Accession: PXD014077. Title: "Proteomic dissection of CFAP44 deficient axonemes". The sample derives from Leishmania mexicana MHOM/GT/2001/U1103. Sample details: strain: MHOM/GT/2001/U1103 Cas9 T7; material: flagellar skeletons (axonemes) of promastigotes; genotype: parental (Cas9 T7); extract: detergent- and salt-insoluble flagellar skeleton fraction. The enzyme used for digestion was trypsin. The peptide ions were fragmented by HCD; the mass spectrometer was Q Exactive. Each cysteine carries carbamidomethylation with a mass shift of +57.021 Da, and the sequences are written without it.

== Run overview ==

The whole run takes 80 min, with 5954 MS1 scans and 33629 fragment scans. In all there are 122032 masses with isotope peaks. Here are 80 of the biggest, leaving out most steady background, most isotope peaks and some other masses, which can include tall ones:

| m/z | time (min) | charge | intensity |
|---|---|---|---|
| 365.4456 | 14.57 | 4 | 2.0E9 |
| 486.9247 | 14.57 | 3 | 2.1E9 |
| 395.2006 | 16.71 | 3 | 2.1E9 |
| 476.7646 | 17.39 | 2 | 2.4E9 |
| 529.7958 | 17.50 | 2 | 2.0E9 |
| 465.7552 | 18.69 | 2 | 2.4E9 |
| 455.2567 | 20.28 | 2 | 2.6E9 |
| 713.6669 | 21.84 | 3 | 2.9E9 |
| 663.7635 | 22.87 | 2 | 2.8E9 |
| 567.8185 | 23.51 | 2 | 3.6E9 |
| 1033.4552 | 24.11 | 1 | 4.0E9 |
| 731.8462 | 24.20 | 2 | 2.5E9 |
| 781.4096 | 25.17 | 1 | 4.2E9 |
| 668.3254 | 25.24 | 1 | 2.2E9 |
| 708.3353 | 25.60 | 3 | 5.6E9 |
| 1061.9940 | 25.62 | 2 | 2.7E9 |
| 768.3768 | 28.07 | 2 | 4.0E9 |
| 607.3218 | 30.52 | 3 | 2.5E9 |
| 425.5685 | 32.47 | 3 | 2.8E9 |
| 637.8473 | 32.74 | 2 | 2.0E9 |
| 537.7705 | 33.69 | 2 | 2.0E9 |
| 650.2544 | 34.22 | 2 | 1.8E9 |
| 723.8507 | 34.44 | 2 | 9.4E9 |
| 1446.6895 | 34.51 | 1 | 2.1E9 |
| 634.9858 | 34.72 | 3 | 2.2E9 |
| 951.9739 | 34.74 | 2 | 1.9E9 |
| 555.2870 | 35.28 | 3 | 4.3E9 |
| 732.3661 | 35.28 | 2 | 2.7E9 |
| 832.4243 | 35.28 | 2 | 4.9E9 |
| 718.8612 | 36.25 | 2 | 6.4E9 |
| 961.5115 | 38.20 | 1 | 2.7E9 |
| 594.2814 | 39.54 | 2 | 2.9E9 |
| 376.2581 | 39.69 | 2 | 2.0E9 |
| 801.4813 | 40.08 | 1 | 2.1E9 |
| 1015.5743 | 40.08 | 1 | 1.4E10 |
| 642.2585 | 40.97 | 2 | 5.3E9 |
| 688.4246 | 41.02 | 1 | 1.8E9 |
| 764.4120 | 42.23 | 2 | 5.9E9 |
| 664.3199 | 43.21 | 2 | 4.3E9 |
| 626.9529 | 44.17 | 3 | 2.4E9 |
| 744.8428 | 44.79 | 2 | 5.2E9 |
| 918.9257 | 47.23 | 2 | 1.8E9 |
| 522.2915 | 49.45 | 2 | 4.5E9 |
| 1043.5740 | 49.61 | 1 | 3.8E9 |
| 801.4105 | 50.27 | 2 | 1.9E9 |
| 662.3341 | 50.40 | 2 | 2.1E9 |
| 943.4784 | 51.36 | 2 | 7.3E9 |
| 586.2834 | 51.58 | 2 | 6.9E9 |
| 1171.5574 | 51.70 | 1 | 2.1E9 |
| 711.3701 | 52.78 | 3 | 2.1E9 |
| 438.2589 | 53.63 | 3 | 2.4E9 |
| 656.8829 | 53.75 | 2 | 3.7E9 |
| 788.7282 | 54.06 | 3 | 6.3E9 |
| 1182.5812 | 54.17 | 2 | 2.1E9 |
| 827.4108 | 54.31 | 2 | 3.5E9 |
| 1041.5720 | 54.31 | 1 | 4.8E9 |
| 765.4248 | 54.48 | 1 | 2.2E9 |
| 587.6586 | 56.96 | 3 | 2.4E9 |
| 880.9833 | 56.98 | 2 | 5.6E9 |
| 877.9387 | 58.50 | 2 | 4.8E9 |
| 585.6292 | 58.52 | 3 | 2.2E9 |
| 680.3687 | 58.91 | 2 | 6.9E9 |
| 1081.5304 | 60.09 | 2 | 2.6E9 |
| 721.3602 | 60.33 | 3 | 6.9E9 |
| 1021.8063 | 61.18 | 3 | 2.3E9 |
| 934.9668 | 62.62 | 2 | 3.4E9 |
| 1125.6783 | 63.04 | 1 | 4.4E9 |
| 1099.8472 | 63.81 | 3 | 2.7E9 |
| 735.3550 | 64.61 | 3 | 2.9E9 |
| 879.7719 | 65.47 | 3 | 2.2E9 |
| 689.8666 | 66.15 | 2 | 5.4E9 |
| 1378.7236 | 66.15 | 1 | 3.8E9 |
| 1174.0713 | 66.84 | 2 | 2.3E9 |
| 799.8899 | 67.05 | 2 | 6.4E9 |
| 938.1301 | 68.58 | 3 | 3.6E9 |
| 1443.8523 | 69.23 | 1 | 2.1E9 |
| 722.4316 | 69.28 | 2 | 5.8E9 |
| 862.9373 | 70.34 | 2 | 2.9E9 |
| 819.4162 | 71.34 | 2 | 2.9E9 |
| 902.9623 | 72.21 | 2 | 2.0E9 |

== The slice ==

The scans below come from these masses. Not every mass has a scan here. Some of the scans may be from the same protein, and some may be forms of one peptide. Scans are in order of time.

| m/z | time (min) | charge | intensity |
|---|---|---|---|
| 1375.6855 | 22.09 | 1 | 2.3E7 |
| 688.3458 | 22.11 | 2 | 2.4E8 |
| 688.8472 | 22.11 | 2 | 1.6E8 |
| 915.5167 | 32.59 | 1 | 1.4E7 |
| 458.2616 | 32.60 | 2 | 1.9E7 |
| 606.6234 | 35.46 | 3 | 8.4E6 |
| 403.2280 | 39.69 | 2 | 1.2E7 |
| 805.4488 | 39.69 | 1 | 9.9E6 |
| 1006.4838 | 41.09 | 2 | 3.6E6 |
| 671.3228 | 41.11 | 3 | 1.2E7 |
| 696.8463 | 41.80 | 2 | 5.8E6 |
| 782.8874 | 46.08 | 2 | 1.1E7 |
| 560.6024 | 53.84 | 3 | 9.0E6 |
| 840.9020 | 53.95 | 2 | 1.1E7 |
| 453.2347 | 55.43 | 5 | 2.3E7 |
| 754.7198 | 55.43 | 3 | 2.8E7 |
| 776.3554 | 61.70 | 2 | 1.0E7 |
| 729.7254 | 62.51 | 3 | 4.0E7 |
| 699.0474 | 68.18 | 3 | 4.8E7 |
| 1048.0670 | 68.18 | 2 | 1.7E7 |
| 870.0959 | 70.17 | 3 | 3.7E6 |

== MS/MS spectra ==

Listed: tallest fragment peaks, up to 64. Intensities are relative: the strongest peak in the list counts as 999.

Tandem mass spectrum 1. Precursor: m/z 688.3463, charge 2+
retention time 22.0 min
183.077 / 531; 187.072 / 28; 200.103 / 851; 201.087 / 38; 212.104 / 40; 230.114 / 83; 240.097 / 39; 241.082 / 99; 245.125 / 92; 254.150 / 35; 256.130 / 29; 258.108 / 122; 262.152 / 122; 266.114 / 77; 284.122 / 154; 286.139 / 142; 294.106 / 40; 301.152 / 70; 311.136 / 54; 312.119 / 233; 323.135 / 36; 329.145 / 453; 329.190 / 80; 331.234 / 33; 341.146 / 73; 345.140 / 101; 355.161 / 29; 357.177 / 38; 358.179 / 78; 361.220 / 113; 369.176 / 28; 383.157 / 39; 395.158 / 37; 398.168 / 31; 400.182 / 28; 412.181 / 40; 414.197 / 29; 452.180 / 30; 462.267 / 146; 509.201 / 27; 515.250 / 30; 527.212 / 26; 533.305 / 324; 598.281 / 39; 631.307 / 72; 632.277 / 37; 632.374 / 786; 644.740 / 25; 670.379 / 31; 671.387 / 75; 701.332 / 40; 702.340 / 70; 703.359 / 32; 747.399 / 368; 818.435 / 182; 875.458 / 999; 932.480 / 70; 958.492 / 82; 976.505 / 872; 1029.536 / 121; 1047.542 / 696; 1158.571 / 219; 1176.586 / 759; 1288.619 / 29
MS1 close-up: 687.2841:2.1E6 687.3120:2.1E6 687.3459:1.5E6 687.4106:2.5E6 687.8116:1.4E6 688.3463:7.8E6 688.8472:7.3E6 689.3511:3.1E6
Proposed sequence: AQEATGADVATVSR
Est. probability: 0.99
From: Uncharacterized protein (LMXM_32_2800, E9B4C0)
Labelled peaks: 875.458 y9; 976.505 y10; 200.103 b2; 632.374 y6; 1176.586 y12; 1047.542 y11; 183.077 b2-NH3; 329.145 b3; 747.399 y7; 533.305 y5; 312.119 b3-NH3; 1158.571 y12-H2O; 818.435 y8; 462.267 y4; 286.139 ADV internal; 262.152 y2; 258.108 QE internal; 1029.536 y11-H2O; 361.220 y3; 345.140 TGAD internal; 245.125 y2-NH3; 230.114 ATG internal; 958.492 y10-H2O; 301.152 a3; 311.136 b3-H2O; 212.104 ATG-H2O internal; 383.157 b4-NH3; 240.097 QE-H2O internal; 201.087 EA internal; 357.177 ADVA internal; 400.182 b4; 187.072 AD internal

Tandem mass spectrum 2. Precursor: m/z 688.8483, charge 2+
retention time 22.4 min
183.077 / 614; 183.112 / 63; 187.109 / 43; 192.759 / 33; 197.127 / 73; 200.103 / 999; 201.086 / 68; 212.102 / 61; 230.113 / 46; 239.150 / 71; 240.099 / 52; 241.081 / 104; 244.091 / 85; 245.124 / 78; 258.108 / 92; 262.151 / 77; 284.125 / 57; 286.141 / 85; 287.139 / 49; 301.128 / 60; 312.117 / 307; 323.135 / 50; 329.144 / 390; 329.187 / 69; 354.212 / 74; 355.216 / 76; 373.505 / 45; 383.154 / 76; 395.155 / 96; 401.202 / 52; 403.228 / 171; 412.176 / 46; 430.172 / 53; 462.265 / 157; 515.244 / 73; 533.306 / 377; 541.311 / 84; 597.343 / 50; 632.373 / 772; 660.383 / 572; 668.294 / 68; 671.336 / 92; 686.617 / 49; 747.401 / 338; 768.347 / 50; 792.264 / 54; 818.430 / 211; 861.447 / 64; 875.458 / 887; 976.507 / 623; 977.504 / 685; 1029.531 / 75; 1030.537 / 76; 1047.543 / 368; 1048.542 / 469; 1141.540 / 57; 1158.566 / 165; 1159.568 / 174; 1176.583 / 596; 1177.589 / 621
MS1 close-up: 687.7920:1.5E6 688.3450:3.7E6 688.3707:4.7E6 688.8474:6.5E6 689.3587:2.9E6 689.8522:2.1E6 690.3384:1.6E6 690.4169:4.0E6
Proposed sequence: AQEATGADVATVSR selected as M+1
Est. probability: 0.99
From: Uncharacterized protein (LMXM_32_2800, E9B4C0)
Labelled peaks: 200.103 b2; 875.458 y9; 632.373 y6; 977.504 y10+i; 976.507 y10; 1177.589 y12+i; 183.077 b2-NH3; 1176.583 y12; 1048.542 y11+i; 329.144 b3; 533.306 y5; 1047.543 y11; 747.401 y7; 312.117 b3-NH3; 818.430 y8; 1159.568 y12-NH3; 1158.566 y12-H2O; 462.265 y4; 258.108 QE internal; 286.141 ADV internal; 244.091 GAD internal; 245.124 y2-NH3; 262.151 y2; 1030.537 y11-H2O+i; 383.154 b4-NH3; 1029.531 y11-H2O; 201.086 EA internal; 212.102 ATG-H2O internal; 240.099 QE-H2O internal; 230.113 ATG internal; 187.109 VS internal

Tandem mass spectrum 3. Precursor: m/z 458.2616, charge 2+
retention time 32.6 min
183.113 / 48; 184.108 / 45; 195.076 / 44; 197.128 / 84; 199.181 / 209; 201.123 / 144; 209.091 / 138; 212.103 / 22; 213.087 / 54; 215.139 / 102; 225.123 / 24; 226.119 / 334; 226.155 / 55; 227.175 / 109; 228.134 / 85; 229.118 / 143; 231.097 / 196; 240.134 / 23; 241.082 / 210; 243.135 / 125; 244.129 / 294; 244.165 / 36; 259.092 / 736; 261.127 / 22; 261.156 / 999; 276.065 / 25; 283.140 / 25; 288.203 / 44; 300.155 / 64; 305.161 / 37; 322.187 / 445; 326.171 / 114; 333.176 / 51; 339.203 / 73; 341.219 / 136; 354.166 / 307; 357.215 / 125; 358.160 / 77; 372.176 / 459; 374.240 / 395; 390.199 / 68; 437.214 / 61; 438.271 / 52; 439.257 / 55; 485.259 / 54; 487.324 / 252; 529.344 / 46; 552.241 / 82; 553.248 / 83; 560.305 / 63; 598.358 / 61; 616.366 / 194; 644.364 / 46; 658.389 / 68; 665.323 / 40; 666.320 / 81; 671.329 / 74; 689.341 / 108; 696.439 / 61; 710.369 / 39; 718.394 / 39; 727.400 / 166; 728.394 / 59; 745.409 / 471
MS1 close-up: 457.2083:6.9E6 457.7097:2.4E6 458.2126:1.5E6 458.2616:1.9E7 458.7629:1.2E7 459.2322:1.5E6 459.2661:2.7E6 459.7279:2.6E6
Proposed sequence: AVEELLNK
Est. probability: 0.99
From: T-complex protein 1 subunit delta (LMXM_21_1090, E9AV93)
Labelled peaks: 261.156 y2; 745.409 y6; 372.176 EEL internal; 374.240 y3; 354.166 EEL-H2O internal; 244.129 y2-NH3; 487.324 y4; 616.366 y5; 727.400 y6-H2O; 341.219 LLN internal; 357.215 y3-NH3; 358.160 VEE internal; 300.155 b3; 598.358 y5-H2O; 485.259 EELL internal; 244.165 y4²⁺

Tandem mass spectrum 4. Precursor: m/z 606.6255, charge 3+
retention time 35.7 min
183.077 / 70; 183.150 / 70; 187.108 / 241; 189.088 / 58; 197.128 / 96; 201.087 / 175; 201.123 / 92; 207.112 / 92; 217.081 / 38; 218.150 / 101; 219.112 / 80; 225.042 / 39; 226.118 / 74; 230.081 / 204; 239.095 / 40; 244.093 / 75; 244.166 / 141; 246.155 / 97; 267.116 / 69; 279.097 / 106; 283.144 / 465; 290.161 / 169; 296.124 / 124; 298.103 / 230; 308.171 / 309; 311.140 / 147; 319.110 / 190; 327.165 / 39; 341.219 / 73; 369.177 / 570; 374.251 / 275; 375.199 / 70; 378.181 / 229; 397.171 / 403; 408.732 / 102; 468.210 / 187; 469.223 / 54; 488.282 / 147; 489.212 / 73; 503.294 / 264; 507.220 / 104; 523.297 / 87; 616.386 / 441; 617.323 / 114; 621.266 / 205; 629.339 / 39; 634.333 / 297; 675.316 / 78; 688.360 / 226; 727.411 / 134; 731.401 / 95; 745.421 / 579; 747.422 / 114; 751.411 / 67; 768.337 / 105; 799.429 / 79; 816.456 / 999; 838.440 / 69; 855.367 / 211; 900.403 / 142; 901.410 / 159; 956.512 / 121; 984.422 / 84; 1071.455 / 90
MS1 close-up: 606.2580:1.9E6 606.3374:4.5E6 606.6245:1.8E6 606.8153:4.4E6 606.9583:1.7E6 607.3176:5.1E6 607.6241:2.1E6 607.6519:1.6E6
Proposed sequence: GIHPTQISESFNECAK
Est. probability: 0.90
From: T-complex protein 1 subunit delta (LMXM_21_1090, E9AV93)
Labelled peaks: 308.171 b3; 634.333 b6; 378.181 y3; 855.367 y7; 621.266 y5; 290.161 b3-H2O; 311.140 y5²⁺; 747.422 b7; 768.337 y6; 507.220 y4; 218.150 y2; 201.123 y2-NH3; 1071.455 y9; 984.422 y8; 489.212 y4-H2O; 327.165 PTQ internal

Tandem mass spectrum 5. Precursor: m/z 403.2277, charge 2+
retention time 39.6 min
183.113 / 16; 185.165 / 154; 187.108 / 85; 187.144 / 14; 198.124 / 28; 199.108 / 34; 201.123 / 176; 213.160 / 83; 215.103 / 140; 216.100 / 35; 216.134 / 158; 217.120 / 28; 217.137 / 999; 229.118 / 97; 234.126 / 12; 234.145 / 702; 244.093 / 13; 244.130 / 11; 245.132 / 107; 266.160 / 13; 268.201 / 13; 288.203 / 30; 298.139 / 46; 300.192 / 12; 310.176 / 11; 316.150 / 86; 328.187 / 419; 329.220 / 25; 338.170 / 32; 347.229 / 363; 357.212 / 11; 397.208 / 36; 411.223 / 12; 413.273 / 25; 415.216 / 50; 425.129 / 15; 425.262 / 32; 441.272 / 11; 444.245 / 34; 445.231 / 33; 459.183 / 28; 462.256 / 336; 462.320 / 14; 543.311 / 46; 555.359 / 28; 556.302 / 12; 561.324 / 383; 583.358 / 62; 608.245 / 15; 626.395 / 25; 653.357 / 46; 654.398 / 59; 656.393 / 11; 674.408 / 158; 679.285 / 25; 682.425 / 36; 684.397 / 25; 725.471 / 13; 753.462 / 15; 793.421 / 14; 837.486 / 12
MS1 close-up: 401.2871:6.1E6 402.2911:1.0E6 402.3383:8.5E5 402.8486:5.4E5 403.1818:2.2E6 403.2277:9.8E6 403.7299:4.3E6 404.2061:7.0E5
Proposed sequence: MLVDLSK
Est. probability: 0.99
From: T-complex protein 1 subunit delta (LMXM_21_1090, E9AV93)
Labelled peaks: 217.137 a2; 234.145 y2; 328.187 LVD internal; 561.324 y5; 347.229 y3; 462.256 y4; 201.123 LS internal; 674.408 y6; 216.134 y2-H2O; 185.165 LV-CO internal; 215.103 VD internal; 245.132 b2; 229.118 DL internal; 316.150 DLS internal; 187.108 VD-CO internal; 213.160 LV internal; 415.216 VDLS internal; 298.139 DLS-H2O internal; 543.311 y5-H2O; 444.245 y4-H2O; 445.231 y4-NH3; 217.120 y2-NH3; 329.220 y3-H2O; 183.113 LS-H2O internal; 656.393 y6-H2O; 441.272 LVDL internal

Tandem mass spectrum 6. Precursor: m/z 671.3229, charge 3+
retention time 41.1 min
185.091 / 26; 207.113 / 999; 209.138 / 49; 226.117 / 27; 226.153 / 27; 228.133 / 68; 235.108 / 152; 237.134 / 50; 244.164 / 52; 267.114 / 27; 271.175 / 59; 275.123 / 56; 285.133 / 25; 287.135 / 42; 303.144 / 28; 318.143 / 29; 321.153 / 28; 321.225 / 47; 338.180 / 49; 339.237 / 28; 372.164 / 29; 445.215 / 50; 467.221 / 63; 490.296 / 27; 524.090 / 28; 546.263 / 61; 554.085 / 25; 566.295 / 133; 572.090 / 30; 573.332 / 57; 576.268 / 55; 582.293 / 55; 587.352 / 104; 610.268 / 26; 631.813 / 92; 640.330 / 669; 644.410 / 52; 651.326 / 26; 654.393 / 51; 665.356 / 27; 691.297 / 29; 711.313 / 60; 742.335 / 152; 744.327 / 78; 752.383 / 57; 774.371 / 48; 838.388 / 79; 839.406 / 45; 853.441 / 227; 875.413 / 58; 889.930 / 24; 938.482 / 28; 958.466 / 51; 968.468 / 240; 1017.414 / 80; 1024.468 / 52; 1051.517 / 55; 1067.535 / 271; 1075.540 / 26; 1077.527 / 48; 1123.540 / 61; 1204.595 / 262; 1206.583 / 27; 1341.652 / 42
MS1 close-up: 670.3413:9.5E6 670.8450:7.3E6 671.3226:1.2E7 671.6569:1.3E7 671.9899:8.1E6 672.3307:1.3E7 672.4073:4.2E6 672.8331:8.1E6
Proposed sequence: SFTTSFHHVDTSVVYRE
Est. probability: 0.99
From: Rev7 (LMXM_25_1670, E9AXP8)
Labelled peaks: 207.113 a2; 1067.535 y9; 1204.595 y10; 968.468 y8; 853.441 y7; 235.108 b2; 566.295 y4; 467.221 y3; 275.123 HH internal; 237.134 HV internal; 209.138 HV-CO internal; 287.135 y2-NH3; 1341.652 y11; 372.164 SFH internal; 318.143 b3-H2O; 665.356 y5; 285.133 FH internal

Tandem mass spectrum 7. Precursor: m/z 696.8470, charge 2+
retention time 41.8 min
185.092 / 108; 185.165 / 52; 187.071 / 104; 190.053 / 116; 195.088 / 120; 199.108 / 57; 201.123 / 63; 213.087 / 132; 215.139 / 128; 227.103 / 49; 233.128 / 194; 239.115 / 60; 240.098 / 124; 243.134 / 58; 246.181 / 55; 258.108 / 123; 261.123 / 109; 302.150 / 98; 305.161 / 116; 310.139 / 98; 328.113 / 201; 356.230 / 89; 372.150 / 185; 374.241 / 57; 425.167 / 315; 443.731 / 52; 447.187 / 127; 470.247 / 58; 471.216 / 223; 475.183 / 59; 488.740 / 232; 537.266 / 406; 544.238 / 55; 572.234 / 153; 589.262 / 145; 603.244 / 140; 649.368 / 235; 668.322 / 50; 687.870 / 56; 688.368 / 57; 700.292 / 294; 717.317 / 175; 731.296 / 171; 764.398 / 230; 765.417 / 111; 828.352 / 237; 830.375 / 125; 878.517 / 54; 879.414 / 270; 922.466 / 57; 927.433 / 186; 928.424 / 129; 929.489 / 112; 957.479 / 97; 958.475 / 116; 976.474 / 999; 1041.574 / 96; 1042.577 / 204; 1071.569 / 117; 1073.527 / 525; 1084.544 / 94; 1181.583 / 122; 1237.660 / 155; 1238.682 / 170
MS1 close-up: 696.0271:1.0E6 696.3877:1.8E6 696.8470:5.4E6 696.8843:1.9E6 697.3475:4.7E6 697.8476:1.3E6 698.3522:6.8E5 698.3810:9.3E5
Proposed sequence: GVYPPDDFQQVK
Est. probability: 0.99
From: Rev7 (LMXM_25_1670, E9AXP8)
Labelled peaks: 976.474 y8; 1073.527 y9; 537.266 y9²⁺; 425.167 PPDD internal; 700.292 PPDDFQ internal; 879.414 y7; 649.368 y5; 488.740 y8²⁺; 764.398 y6; 328.113 PDD internal; 731.296 PDDFQQ internal; 572.234 PPDDF internal; 603.244 PDDFQ internal; 302.150 b3-H2O; 310.139 PPD internal; 356.230 y3-H2O; 475.183 PDDF internal; 374.241 y3; 246.181 y2

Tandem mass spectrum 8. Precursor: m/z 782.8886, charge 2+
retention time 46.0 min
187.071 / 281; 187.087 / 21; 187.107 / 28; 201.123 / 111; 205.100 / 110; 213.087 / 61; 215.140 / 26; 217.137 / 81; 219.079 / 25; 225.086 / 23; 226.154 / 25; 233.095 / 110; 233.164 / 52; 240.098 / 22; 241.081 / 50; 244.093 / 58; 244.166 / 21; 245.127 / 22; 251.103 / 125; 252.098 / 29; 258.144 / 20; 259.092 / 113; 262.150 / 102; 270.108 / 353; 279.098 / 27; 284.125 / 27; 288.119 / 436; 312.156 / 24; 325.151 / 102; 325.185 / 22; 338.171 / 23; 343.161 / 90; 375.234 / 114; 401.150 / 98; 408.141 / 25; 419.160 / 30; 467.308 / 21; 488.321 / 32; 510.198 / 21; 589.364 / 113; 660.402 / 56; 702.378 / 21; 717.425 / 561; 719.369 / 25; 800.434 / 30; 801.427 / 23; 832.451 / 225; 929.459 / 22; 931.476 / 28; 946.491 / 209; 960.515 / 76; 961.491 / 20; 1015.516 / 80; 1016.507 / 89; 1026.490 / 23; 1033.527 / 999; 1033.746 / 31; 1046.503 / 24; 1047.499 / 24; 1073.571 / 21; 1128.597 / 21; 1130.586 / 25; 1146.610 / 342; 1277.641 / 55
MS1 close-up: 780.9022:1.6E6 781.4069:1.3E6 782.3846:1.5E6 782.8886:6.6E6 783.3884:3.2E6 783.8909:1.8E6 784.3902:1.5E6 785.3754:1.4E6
Proposed sequence: GETMISNDGATILSR
Est. probability: 0.99
From: T-complex protein 1 subunit delta (LMXM_21_1090, E9AV93)
Labelled peaks: 1033.527 y10; 717.425 y7; 288.119 b3; 270.108 b3-H2O; 1146.610 y11; 187.071 b2; 832.451 y8; 946.491 y9; 375.234 y3; 589.364 y5; 201.123 IS internal; 233.095 TM internal; 205.100 TM-CO internal; 262.150 y2; 401.150 b4-H2O; 1016.507 y10-NH3; 1015.516 y10-H2O; 244.093 DGA internal; 660.402 y6; 1277.641 y12; 488.321 y4; 419.160 b4; 215.140 TI internal; 245.127 y2-NH3; 929.459 y9-NH3; 1128.597 y11-H2O

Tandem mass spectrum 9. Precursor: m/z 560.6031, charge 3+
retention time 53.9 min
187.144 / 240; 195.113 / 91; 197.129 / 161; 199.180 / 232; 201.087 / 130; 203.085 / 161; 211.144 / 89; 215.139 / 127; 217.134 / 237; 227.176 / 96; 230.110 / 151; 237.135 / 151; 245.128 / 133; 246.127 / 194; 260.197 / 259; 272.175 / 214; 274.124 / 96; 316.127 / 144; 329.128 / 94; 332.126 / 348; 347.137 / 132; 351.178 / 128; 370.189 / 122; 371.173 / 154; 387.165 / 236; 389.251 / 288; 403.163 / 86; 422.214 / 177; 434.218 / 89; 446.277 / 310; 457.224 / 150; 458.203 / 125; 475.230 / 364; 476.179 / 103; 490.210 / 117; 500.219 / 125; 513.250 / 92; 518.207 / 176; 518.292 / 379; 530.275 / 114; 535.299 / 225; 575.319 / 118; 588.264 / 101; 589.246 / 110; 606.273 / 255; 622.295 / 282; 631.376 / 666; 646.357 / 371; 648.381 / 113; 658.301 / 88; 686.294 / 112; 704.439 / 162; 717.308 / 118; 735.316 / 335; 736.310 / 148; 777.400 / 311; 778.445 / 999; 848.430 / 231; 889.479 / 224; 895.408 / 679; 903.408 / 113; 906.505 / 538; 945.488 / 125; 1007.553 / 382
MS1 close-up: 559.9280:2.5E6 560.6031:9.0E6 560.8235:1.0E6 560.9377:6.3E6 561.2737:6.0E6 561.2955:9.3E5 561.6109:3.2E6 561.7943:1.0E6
Proposed sequence: KMQSMEPAMAEWIK
Est. probability: 0.99
From: Uncharacterized protein (LMXM_32_2800, E9B4C0)
Labelled peaks: 646.357 y5; 475.230 b4; 332.126 MAE internal; 735.316 b6; 777.400 y6; 446.277 y3; 260.197 y2; 606.273 b5; 387.165 AEW internal; 848.430 y7; 518.207 MAEW internal; 371.173 b3-NH3; 457.224 b4-H2O; 347.137 MQS internal; 500.219 PAMAE internal; 458.203 b4-NH3; 945.488 y8; 370.189 b3-H2O; 717.308 b6-H2O; 575.319 y4; 903.408 b8; 686.294 PAMAEW internal; 589.246 b5-NH3; 476.179 QSME internal; 588.264 b5-H2O; 274.124 AMA internal; 329.128 MQS-H2O internal; 403.163 AMAE internal

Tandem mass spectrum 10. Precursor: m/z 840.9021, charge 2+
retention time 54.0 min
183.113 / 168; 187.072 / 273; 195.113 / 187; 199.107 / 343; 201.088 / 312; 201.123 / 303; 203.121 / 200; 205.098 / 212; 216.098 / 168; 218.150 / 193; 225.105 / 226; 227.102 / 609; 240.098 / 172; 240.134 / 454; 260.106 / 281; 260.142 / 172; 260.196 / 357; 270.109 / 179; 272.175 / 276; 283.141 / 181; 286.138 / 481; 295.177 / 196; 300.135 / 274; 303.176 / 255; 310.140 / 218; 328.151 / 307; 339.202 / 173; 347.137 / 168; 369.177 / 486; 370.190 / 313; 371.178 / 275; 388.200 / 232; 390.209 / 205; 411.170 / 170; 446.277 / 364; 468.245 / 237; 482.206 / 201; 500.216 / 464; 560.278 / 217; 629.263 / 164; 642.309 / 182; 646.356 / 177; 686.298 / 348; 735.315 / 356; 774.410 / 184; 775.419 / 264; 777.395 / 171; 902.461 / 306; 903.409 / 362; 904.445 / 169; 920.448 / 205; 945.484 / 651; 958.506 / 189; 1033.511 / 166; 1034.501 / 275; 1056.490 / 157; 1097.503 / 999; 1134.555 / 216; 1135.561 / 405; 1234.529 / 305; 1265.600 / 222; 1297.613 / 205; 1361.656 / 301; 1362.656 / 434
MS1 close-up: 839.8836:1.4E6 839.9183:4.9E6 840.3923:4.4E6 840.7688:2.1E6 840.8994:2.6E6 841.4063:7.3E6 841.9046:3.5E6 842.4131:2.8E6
Proposed sequence: KMQSMEPAMAEWIK selected as M+1
Est. probability: 0.99
From: Uncharacterized protein (LMXM_32_2800, E9B4C0)
Labelled peaks: 945.484 y8; 500.216 PAMAE internal; 446.277 y3; 903.409 b8; 260.196 y2; 735.315 b6; 686.298 PAMAEW internal; 370.190 b3-H2O; 1234.529 b11; 371.178 b3-NH3; 300.135 PAM internal; 388.200 b3; 646.356 y5; 260.142 b2; 777.395 y6; 347.137 MQS internal

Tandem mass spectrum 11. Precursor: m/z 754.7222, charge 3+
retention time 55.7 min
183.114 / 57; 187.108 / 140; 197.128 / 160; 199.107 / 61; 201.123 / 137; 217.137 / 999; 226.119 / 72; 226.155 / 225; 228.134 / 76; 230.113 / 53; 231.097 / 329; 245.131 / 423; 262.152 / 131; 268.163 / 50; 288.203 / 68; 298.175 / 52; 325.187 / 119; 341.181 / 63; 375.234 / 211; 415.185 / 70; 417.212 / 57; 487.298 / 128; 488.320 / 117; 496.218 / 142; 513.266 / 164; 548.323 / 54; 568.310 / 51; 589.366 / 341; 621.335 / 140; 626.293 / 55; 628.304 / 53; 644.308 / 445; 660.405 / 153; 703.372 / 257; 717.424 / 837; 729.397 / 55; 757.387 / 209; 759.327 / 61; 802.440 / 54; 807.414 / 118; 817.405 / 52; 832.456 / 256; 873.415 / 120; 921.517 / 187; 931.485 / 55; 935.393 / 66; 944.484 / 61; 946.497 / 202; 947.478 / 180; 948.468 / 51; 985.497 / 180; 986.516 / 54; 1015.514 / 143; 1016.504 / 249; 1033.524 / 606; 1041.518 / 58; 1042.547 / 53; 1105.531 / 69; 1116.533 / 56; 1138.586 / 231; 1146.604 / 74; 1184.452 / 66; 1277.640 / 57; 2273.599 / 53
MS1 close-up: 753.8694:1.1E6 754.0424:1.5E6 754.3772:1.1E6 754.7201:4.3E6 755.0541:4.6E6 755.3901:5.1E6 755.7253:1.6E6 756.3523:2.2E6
Relative to scan 8, this peptide measures about 697.38 Da heavier. The peaks in common include scan 8's y5, y6, y7, y8, y9, y10, y11 and y12. Shifted by that mass: that scan's b3 to 985.497 (b9 here), b4 to 1116.533 (b10 here).
Proposed sequence: MIIDPKGETMISNDGATILSR
Est. probability: 0.99
From: T-complex protein 1 subunit delta (LMXM_21_1090, E9AV93)
Labelled peaks: 217.137 a2; 717.424 y7; 1033.524 y10; 644.308 PKGETM internal; 245.131 b2; 589.366 y5; 231.097 ET internal; 832.456 y8; 1016.504 y10-NH3; 226.155 PK internal; 375.234 y3; 946.497 y9; 985.497 b9; 513.266 PKGET internal; 660.405 y6; 1015.514 y10-H2O; 201.123 IS internal; 262.152 y2; 488.320 y4; 1146.604 y11; 341.181 b6-NH3²⁺; 183.114 IS-H2O internal; 1277.640 y12; 1116.533 b10; 230.113 GAT internal
Likely co-fragmented peptide: TPFALVHKDDPPHWFGELR [z=3] - 199.107 b2; 288.203 y2; 417.212 b4; 621.335 y5; 807.414 y6; 1041.518 y8

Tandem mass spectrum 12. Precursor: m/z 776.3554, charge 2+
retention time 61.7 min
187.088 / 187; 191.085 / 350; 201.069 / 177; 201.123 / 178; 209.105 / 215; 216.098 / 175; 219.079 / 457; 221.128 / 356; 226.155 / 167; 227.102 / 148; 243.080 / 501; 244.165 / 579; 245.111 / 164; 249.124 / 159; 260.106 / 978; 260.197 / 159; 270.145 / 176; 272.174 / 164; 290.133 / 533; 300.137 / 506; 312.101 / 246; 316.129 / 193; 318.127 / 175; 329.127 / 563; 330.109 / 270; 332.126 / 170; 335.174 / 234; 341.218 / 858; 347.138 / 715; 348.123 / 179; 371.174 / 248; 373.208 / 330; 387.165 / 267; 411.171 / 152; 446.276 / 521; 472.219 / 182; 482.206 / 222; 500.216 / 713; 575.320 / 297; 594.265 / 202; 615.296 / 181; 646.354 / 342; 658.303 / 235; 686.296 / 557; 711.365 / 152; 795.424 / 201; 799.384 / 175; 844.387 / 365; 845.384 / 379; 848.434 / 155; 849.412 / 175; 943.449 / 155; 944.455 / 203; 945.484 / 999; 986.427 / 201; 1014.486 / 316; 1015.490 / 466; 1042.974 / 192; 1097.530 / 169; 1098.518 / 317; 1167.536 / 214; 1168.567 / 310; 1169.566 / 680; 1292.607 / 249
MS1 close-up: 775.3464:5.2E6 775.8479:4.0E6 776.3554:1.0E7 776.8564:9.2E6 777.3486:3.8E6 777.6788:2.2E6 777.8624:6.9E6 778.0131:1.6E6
Relative to scan 9, the neutral mass is about 128.09 Da lighter. The peaks in common include that scan's y2, y3, y4, y5, y7 and y8. Shifted by that mass: that scan's b4 to 347.138 (b3 here).
Proposed sequence: MQSMEPAMAEWIK
Est. probability: 0.99
From: Uncharacterized protein (LMXM_32_2800, E9B4C0)
Labelled peaks: 945.484 y8; 260.106 b2; 347.138 b3; 500.216 PAMAE internal; 329.127 b3-H2O; 686.296 PAMAEW internal; 446.276 y3; 300.137 PAM internal; 243.080 b2-NH3; 646.354 y5; 575.320 y4; 330.109 b3-NH3; 387.165 AEW internal; 1292.607 y11; 371.174 PAMA internal; 348.123 SME internal; 332.126 MAE internal; 260.197 y2; 848.434 y7

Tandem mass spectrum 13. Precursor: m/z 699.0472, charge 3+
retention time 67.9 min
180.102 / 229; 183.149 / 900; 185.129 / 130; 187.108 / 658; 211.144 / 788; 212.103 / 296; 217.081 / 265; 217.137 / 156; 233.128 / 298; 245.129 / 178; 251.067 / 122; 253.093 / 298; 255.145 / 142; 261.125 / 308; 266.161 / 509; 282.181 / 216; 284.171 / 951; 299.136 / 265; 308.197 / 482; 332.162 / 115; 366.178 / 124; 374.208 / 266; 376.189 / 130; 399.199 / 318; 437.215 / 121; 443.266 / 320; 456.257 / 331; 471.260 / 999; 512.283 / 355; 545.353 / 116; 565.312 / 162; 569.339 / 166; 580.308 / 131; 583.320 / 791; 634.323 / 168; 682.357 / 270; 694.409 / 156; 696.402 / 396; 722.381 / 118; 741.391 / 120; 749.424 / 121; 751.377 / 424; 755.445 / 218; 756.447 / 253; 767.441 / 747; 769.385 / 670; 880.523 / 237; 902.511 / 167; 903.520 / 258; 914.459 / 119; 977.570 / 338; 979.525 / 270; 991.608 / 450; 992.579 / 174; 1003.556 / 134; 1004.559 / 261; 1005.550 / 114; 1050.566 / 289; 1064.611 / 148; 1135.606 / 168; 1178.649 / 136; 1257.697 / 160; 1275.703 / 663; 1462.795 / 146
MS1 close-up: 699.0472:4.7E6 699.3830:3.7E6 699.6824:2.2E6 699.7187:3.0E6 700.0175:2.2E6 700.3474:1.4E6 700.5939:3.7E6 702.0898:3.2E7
Proposed sequence: SVYPPIYPNSPLAIALDHK
Est. probability: 0.99
From: Uncharacterized protein (LMXM_32_2800, E9B4C0)
Labelled peaks: 471.260 YPPI internal; 284.171 y2; 583.320 y5; 767.441 y7; 1275.703 y12; 187.108 b2; 266.161 y2-H2O; 308.197 PPI internal; 696.402 y6; 512.283 y4; 977.570 y9; 399.199 y3; 682.357 PPIYPN internal; 374.208 PIY internal; 299.136 PNS internal; 1004.559 y18²⁺; 880.523 y8; 282.181 PLA internal; 565.312 y5-H2O; 1257.697 y12-H2O; 1064.611 y10; 1178.649 y11; 580.308 PNSPLA internal; 366.178 LDH internal; 749.424 y7-H2O; 437.215 ALDH internal; 332.162 b3-H2O
Likely co-fragmented peptide: IM(ox)MTFSVIPSPR [z=2] - 261.125 b2; 456.257 y4; 569.339 y5; 755.445 y7; 902.511 y8; 1003.556 y9

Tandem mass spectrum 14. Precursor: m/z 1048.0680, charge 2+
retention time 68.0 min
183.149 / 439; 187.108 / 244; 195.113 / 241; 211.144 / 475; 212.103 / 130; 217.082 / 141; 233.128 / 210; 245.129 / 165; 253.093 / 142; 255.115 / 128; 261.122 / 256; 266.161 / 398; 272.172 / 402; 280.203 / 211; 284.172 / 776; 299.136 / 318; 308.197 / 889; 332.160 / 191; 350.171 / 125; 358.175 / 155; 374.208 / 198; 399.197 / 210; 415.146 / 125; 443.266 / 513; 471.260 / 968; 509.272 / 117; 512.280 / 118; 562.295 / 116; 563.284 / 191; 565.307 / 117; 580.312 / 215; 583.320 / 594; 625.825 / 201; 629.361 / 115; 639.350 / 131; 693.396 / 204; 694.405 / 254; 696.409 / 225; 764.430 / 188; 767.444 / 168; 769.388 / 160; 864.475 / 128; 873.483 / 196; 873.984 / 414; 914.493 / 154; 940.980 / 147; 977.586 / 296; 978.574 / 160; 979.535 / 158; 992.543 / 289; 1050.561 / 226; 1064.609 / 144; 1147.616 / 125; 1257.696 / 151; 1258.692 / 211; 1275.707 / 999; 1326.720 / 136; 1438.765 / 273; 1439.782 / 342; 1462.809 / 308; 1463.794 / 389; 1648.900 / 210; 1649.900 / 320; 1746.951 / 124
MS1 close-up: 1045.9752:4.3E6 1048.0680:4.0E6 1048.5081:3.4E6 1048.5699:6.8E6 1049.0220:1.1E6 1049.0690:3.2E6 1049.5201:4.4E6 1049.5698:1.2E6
Same neutral mass as scan 13, in a different charge state and at about the same time. Recurring here: that scan's y3, y4, y5, y6, y7, y9, y10 and y12.
Proposed sequence: SVYPPIYPNSPLAIALDHK
Est. probability: 0.99
From: Uncharacterized protein (LMXM_32_2800, E9B4C0)
Labelled peaks: 1275.707 y12; 471.260 YPPI internal; 308.197 PPI internal; 284.172 y2; 583.320 y5; 266.161 y2-H2O; 1649.900 y15+i; 299.136 PNS internal; 977.586 y9; 1438.765 y13; 187.108 b2; 696.409 y6; 580.312 PNSPLA internal; 1258.692 y12-NH3; 1648.900 y15; 399.197 y3; 374.208 PIY internal; 873.483 y16²⁺; 332.160 b3-H2O; 767.444 y7; 358.175 YPP internal; 1257.696 y12-H2O; 1064.609 y10; 639.350 b6-H2O; 864.475 y16-H2O²⁺; 350.171 b3; 512.280 y4; 509.272 PNSPL internal; 565.307 y5-H2O; 629.361 y12-H2O²⁺

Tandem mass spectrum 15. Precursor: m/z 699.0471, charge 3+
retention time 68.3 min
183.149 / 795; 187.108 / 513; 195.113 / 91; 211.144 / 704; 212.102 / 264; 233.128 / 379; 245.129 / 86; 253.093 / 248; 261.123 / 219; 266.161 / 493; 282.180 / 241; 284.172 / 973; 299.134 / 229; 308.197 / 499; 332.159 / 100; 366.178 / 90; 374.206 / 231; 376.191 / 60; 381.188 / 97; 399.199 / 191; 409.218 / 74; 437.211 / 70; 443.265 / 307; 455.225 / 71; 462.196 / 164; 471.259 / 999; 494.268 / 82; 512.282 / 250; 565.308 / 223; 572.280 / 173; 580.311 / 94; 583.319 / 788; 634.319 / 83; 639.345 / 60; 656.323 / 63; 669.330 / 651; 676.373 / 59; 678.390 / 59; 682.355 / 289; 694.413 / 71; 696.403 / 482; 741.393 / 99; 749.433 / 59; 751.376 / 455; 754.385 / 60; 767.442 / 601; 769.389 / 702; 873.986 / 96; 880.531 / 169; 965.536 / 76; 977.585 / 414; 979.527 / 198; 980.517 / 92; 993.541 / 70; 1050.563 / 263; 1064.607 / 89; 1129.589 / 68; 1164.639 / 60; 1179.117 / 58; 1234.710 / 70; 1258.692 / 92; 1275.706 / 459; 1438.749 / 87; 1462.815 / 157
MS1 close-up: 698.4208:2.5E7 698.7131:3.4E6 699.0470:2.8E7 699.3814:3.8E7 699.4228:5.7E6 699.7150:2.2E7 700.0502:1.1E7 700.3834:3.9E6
Same precursor as scan 13 and at about the same time. Recurring here: that scan's y4, y5, y6, y7, y8, y9, y10 and y12.
Proposed sequence: SVYPPIYPNSPLAIALDHK
Est. probability: 0.99
From: Uncharacterized protein (LMXM_32_2800, E9B4C0)
Labelled peaks: 471.259 YPPI internal; 284.172 y2; 583.319 y5; 767.442 y7; 187.108 b2; 308.197 PPI internal; 266.161 y2-H2O; 696.403 y6; 1275.706 y12; 977.585 y9; 682.355 PPIYPN internal; 512.282 y4; 282.180 PLA internal; 374.206 PIY internal; 299.134 PNS internal; 565.308 y5-H2O; 399.199 y3; 880.531 y8; 462.196 YPNS internal; 332.159 b3-H2O; 381.188 y3-H2O; 580.311 PNSPLA internal; 366.178 LDH internal; 1064.607 y10; 494.268 y4-H2O; 639.345 b6-H2O; 749.433 y7-H2O; 678.390 y6-H2O

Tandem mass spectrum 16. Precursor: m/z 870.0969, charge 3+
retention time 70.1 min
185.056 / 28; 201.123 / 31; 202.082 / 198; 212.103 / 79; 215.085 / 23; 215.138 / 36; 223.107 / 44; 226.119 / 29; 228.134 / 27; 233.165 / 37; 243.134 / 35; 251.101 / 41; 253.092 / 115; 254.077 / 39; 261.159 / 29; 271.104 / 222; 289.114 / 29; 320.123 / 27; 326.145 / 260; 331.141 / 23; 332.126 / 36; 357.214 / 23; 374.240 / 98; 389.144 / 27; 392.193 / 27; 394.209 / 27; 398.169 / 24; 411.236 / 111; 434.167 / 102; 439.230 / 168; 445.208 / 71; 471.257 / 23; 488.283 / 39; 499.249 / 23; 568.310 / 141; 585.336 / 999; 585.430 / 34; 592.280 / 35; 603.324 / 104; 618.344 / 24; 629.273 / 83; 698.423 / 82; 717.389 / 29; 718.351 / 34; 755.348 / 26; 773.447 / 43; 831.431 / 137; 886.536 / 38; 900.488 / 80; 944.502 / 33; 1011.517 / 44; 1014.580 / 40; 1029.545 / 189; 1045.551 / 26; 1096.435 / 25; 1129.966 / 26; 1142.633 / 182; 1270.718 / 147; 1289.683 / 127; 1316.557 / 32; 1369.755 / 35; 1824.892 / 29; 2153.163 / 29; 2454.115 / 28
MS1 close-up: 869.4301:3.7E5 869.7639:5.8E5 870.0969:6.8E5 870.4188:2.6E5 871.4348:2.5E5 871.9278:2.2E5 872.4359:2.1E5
Proposed sequence: not identified

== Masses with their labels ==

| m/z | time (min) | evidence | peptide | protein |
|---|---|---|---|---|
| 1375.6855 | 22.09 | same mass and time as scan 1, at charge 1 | AQEATGADVATVSR | Uncharacterized protein (E9B4C0) |
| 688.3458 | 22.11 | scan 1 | AQEATGADVATVSR | Uncharacterized protein (E9B4C0) |
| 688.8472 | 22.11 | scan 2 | AQEATGADVATVSR selected as M+1 | Uncharacterized protein (E9B4C0) |
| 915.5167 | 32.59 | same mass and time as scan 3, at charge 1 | AVEELLNK | T-complex protein 1 subunit delta (E9AV93) |
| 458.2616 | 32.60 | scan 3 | AVEELLNK | T-complex protein 1 subunit delta (E9AV93) |
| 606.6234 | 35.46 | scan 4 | GIHPTQISESFNECAK | T-complex protein 1 subunit delta (E9AV93) |
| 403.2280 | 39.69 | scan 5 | MLVDLSK | T-complex protein 1 subunit delta (E9AV93) |
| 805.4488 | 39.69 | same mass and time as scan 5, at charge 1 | MLVDLSK | T-complex protein 1 subunit delta (E9AV93) |
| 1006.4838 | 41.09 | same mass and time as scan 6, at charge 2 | SFTTSFHHVDTSVVYRE | Rev7 (E9AXP8) |
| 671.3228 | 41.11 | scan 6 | SFTTSFHHVDTSVVYRE | Rev7 (E9AXP8) |
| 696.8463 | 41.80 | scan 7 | GVYPPDDFQQVK | Rev7 (E9AXP8) |
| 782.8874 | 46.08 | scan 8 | GETMISNDGATILSR | T-complex protein 1 subunit delta (E9AV93) |
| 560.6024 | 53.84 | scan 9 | KMQSMEPAMAEWIK | Uncharacterized protein (E9B4C0) |
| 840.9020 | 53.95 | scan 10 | KMQSMEPAMAEWIK selected as M+1 | Uncharacterized protein (E9B4C0) |
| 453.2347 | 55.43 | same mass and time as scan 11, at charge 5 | MIIDPKGETMISNDGATILSR | T-complex protein 1 subunit delta (E9AV93) |
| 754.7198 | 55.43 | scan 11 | MIIDPKGETMISNDGATILSR | T-complex protein 1 subunit delta (E9AV93) |
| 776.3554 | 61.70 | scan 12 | MQSMEPAMAEWIK | Uncharacterized protein (E9B4C0) |
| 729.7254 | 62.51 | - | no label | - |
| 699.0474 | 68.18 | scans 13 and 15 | SVYPPIYPNSPLAIALDHK | Uncharacterized protein (E9B4C0) |
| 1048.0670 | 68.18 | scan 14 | SVYPPIYPNSPLAIALDHK | Uncharacterized protein (E9B4C0) |
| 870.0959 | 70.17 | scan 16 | no label | - |

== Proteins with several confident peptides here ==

- Scans 1, 2, 9, 10, 12, 13, 14 and 15: 4 peptides of Uncharacterized protein (LMXM_32_2800, E9B4C0). These scans cover residues 39-66 and 129-147 of its 152 residues.
- Scans 3, 4, 5, 8 and 11: 5 peptides of T-complex protein 1 subunit delta (LMXM_21_1090, E9AV93). These scans cover residues 60-80, 90-96 and 119-142 of its 551 residues.
- Scans 6 and 7: 2 peptides of Rev7 (LMXM_25_1670, E9AXP8). These scans cover residues 33-44 and 185-201 of its 201 residues.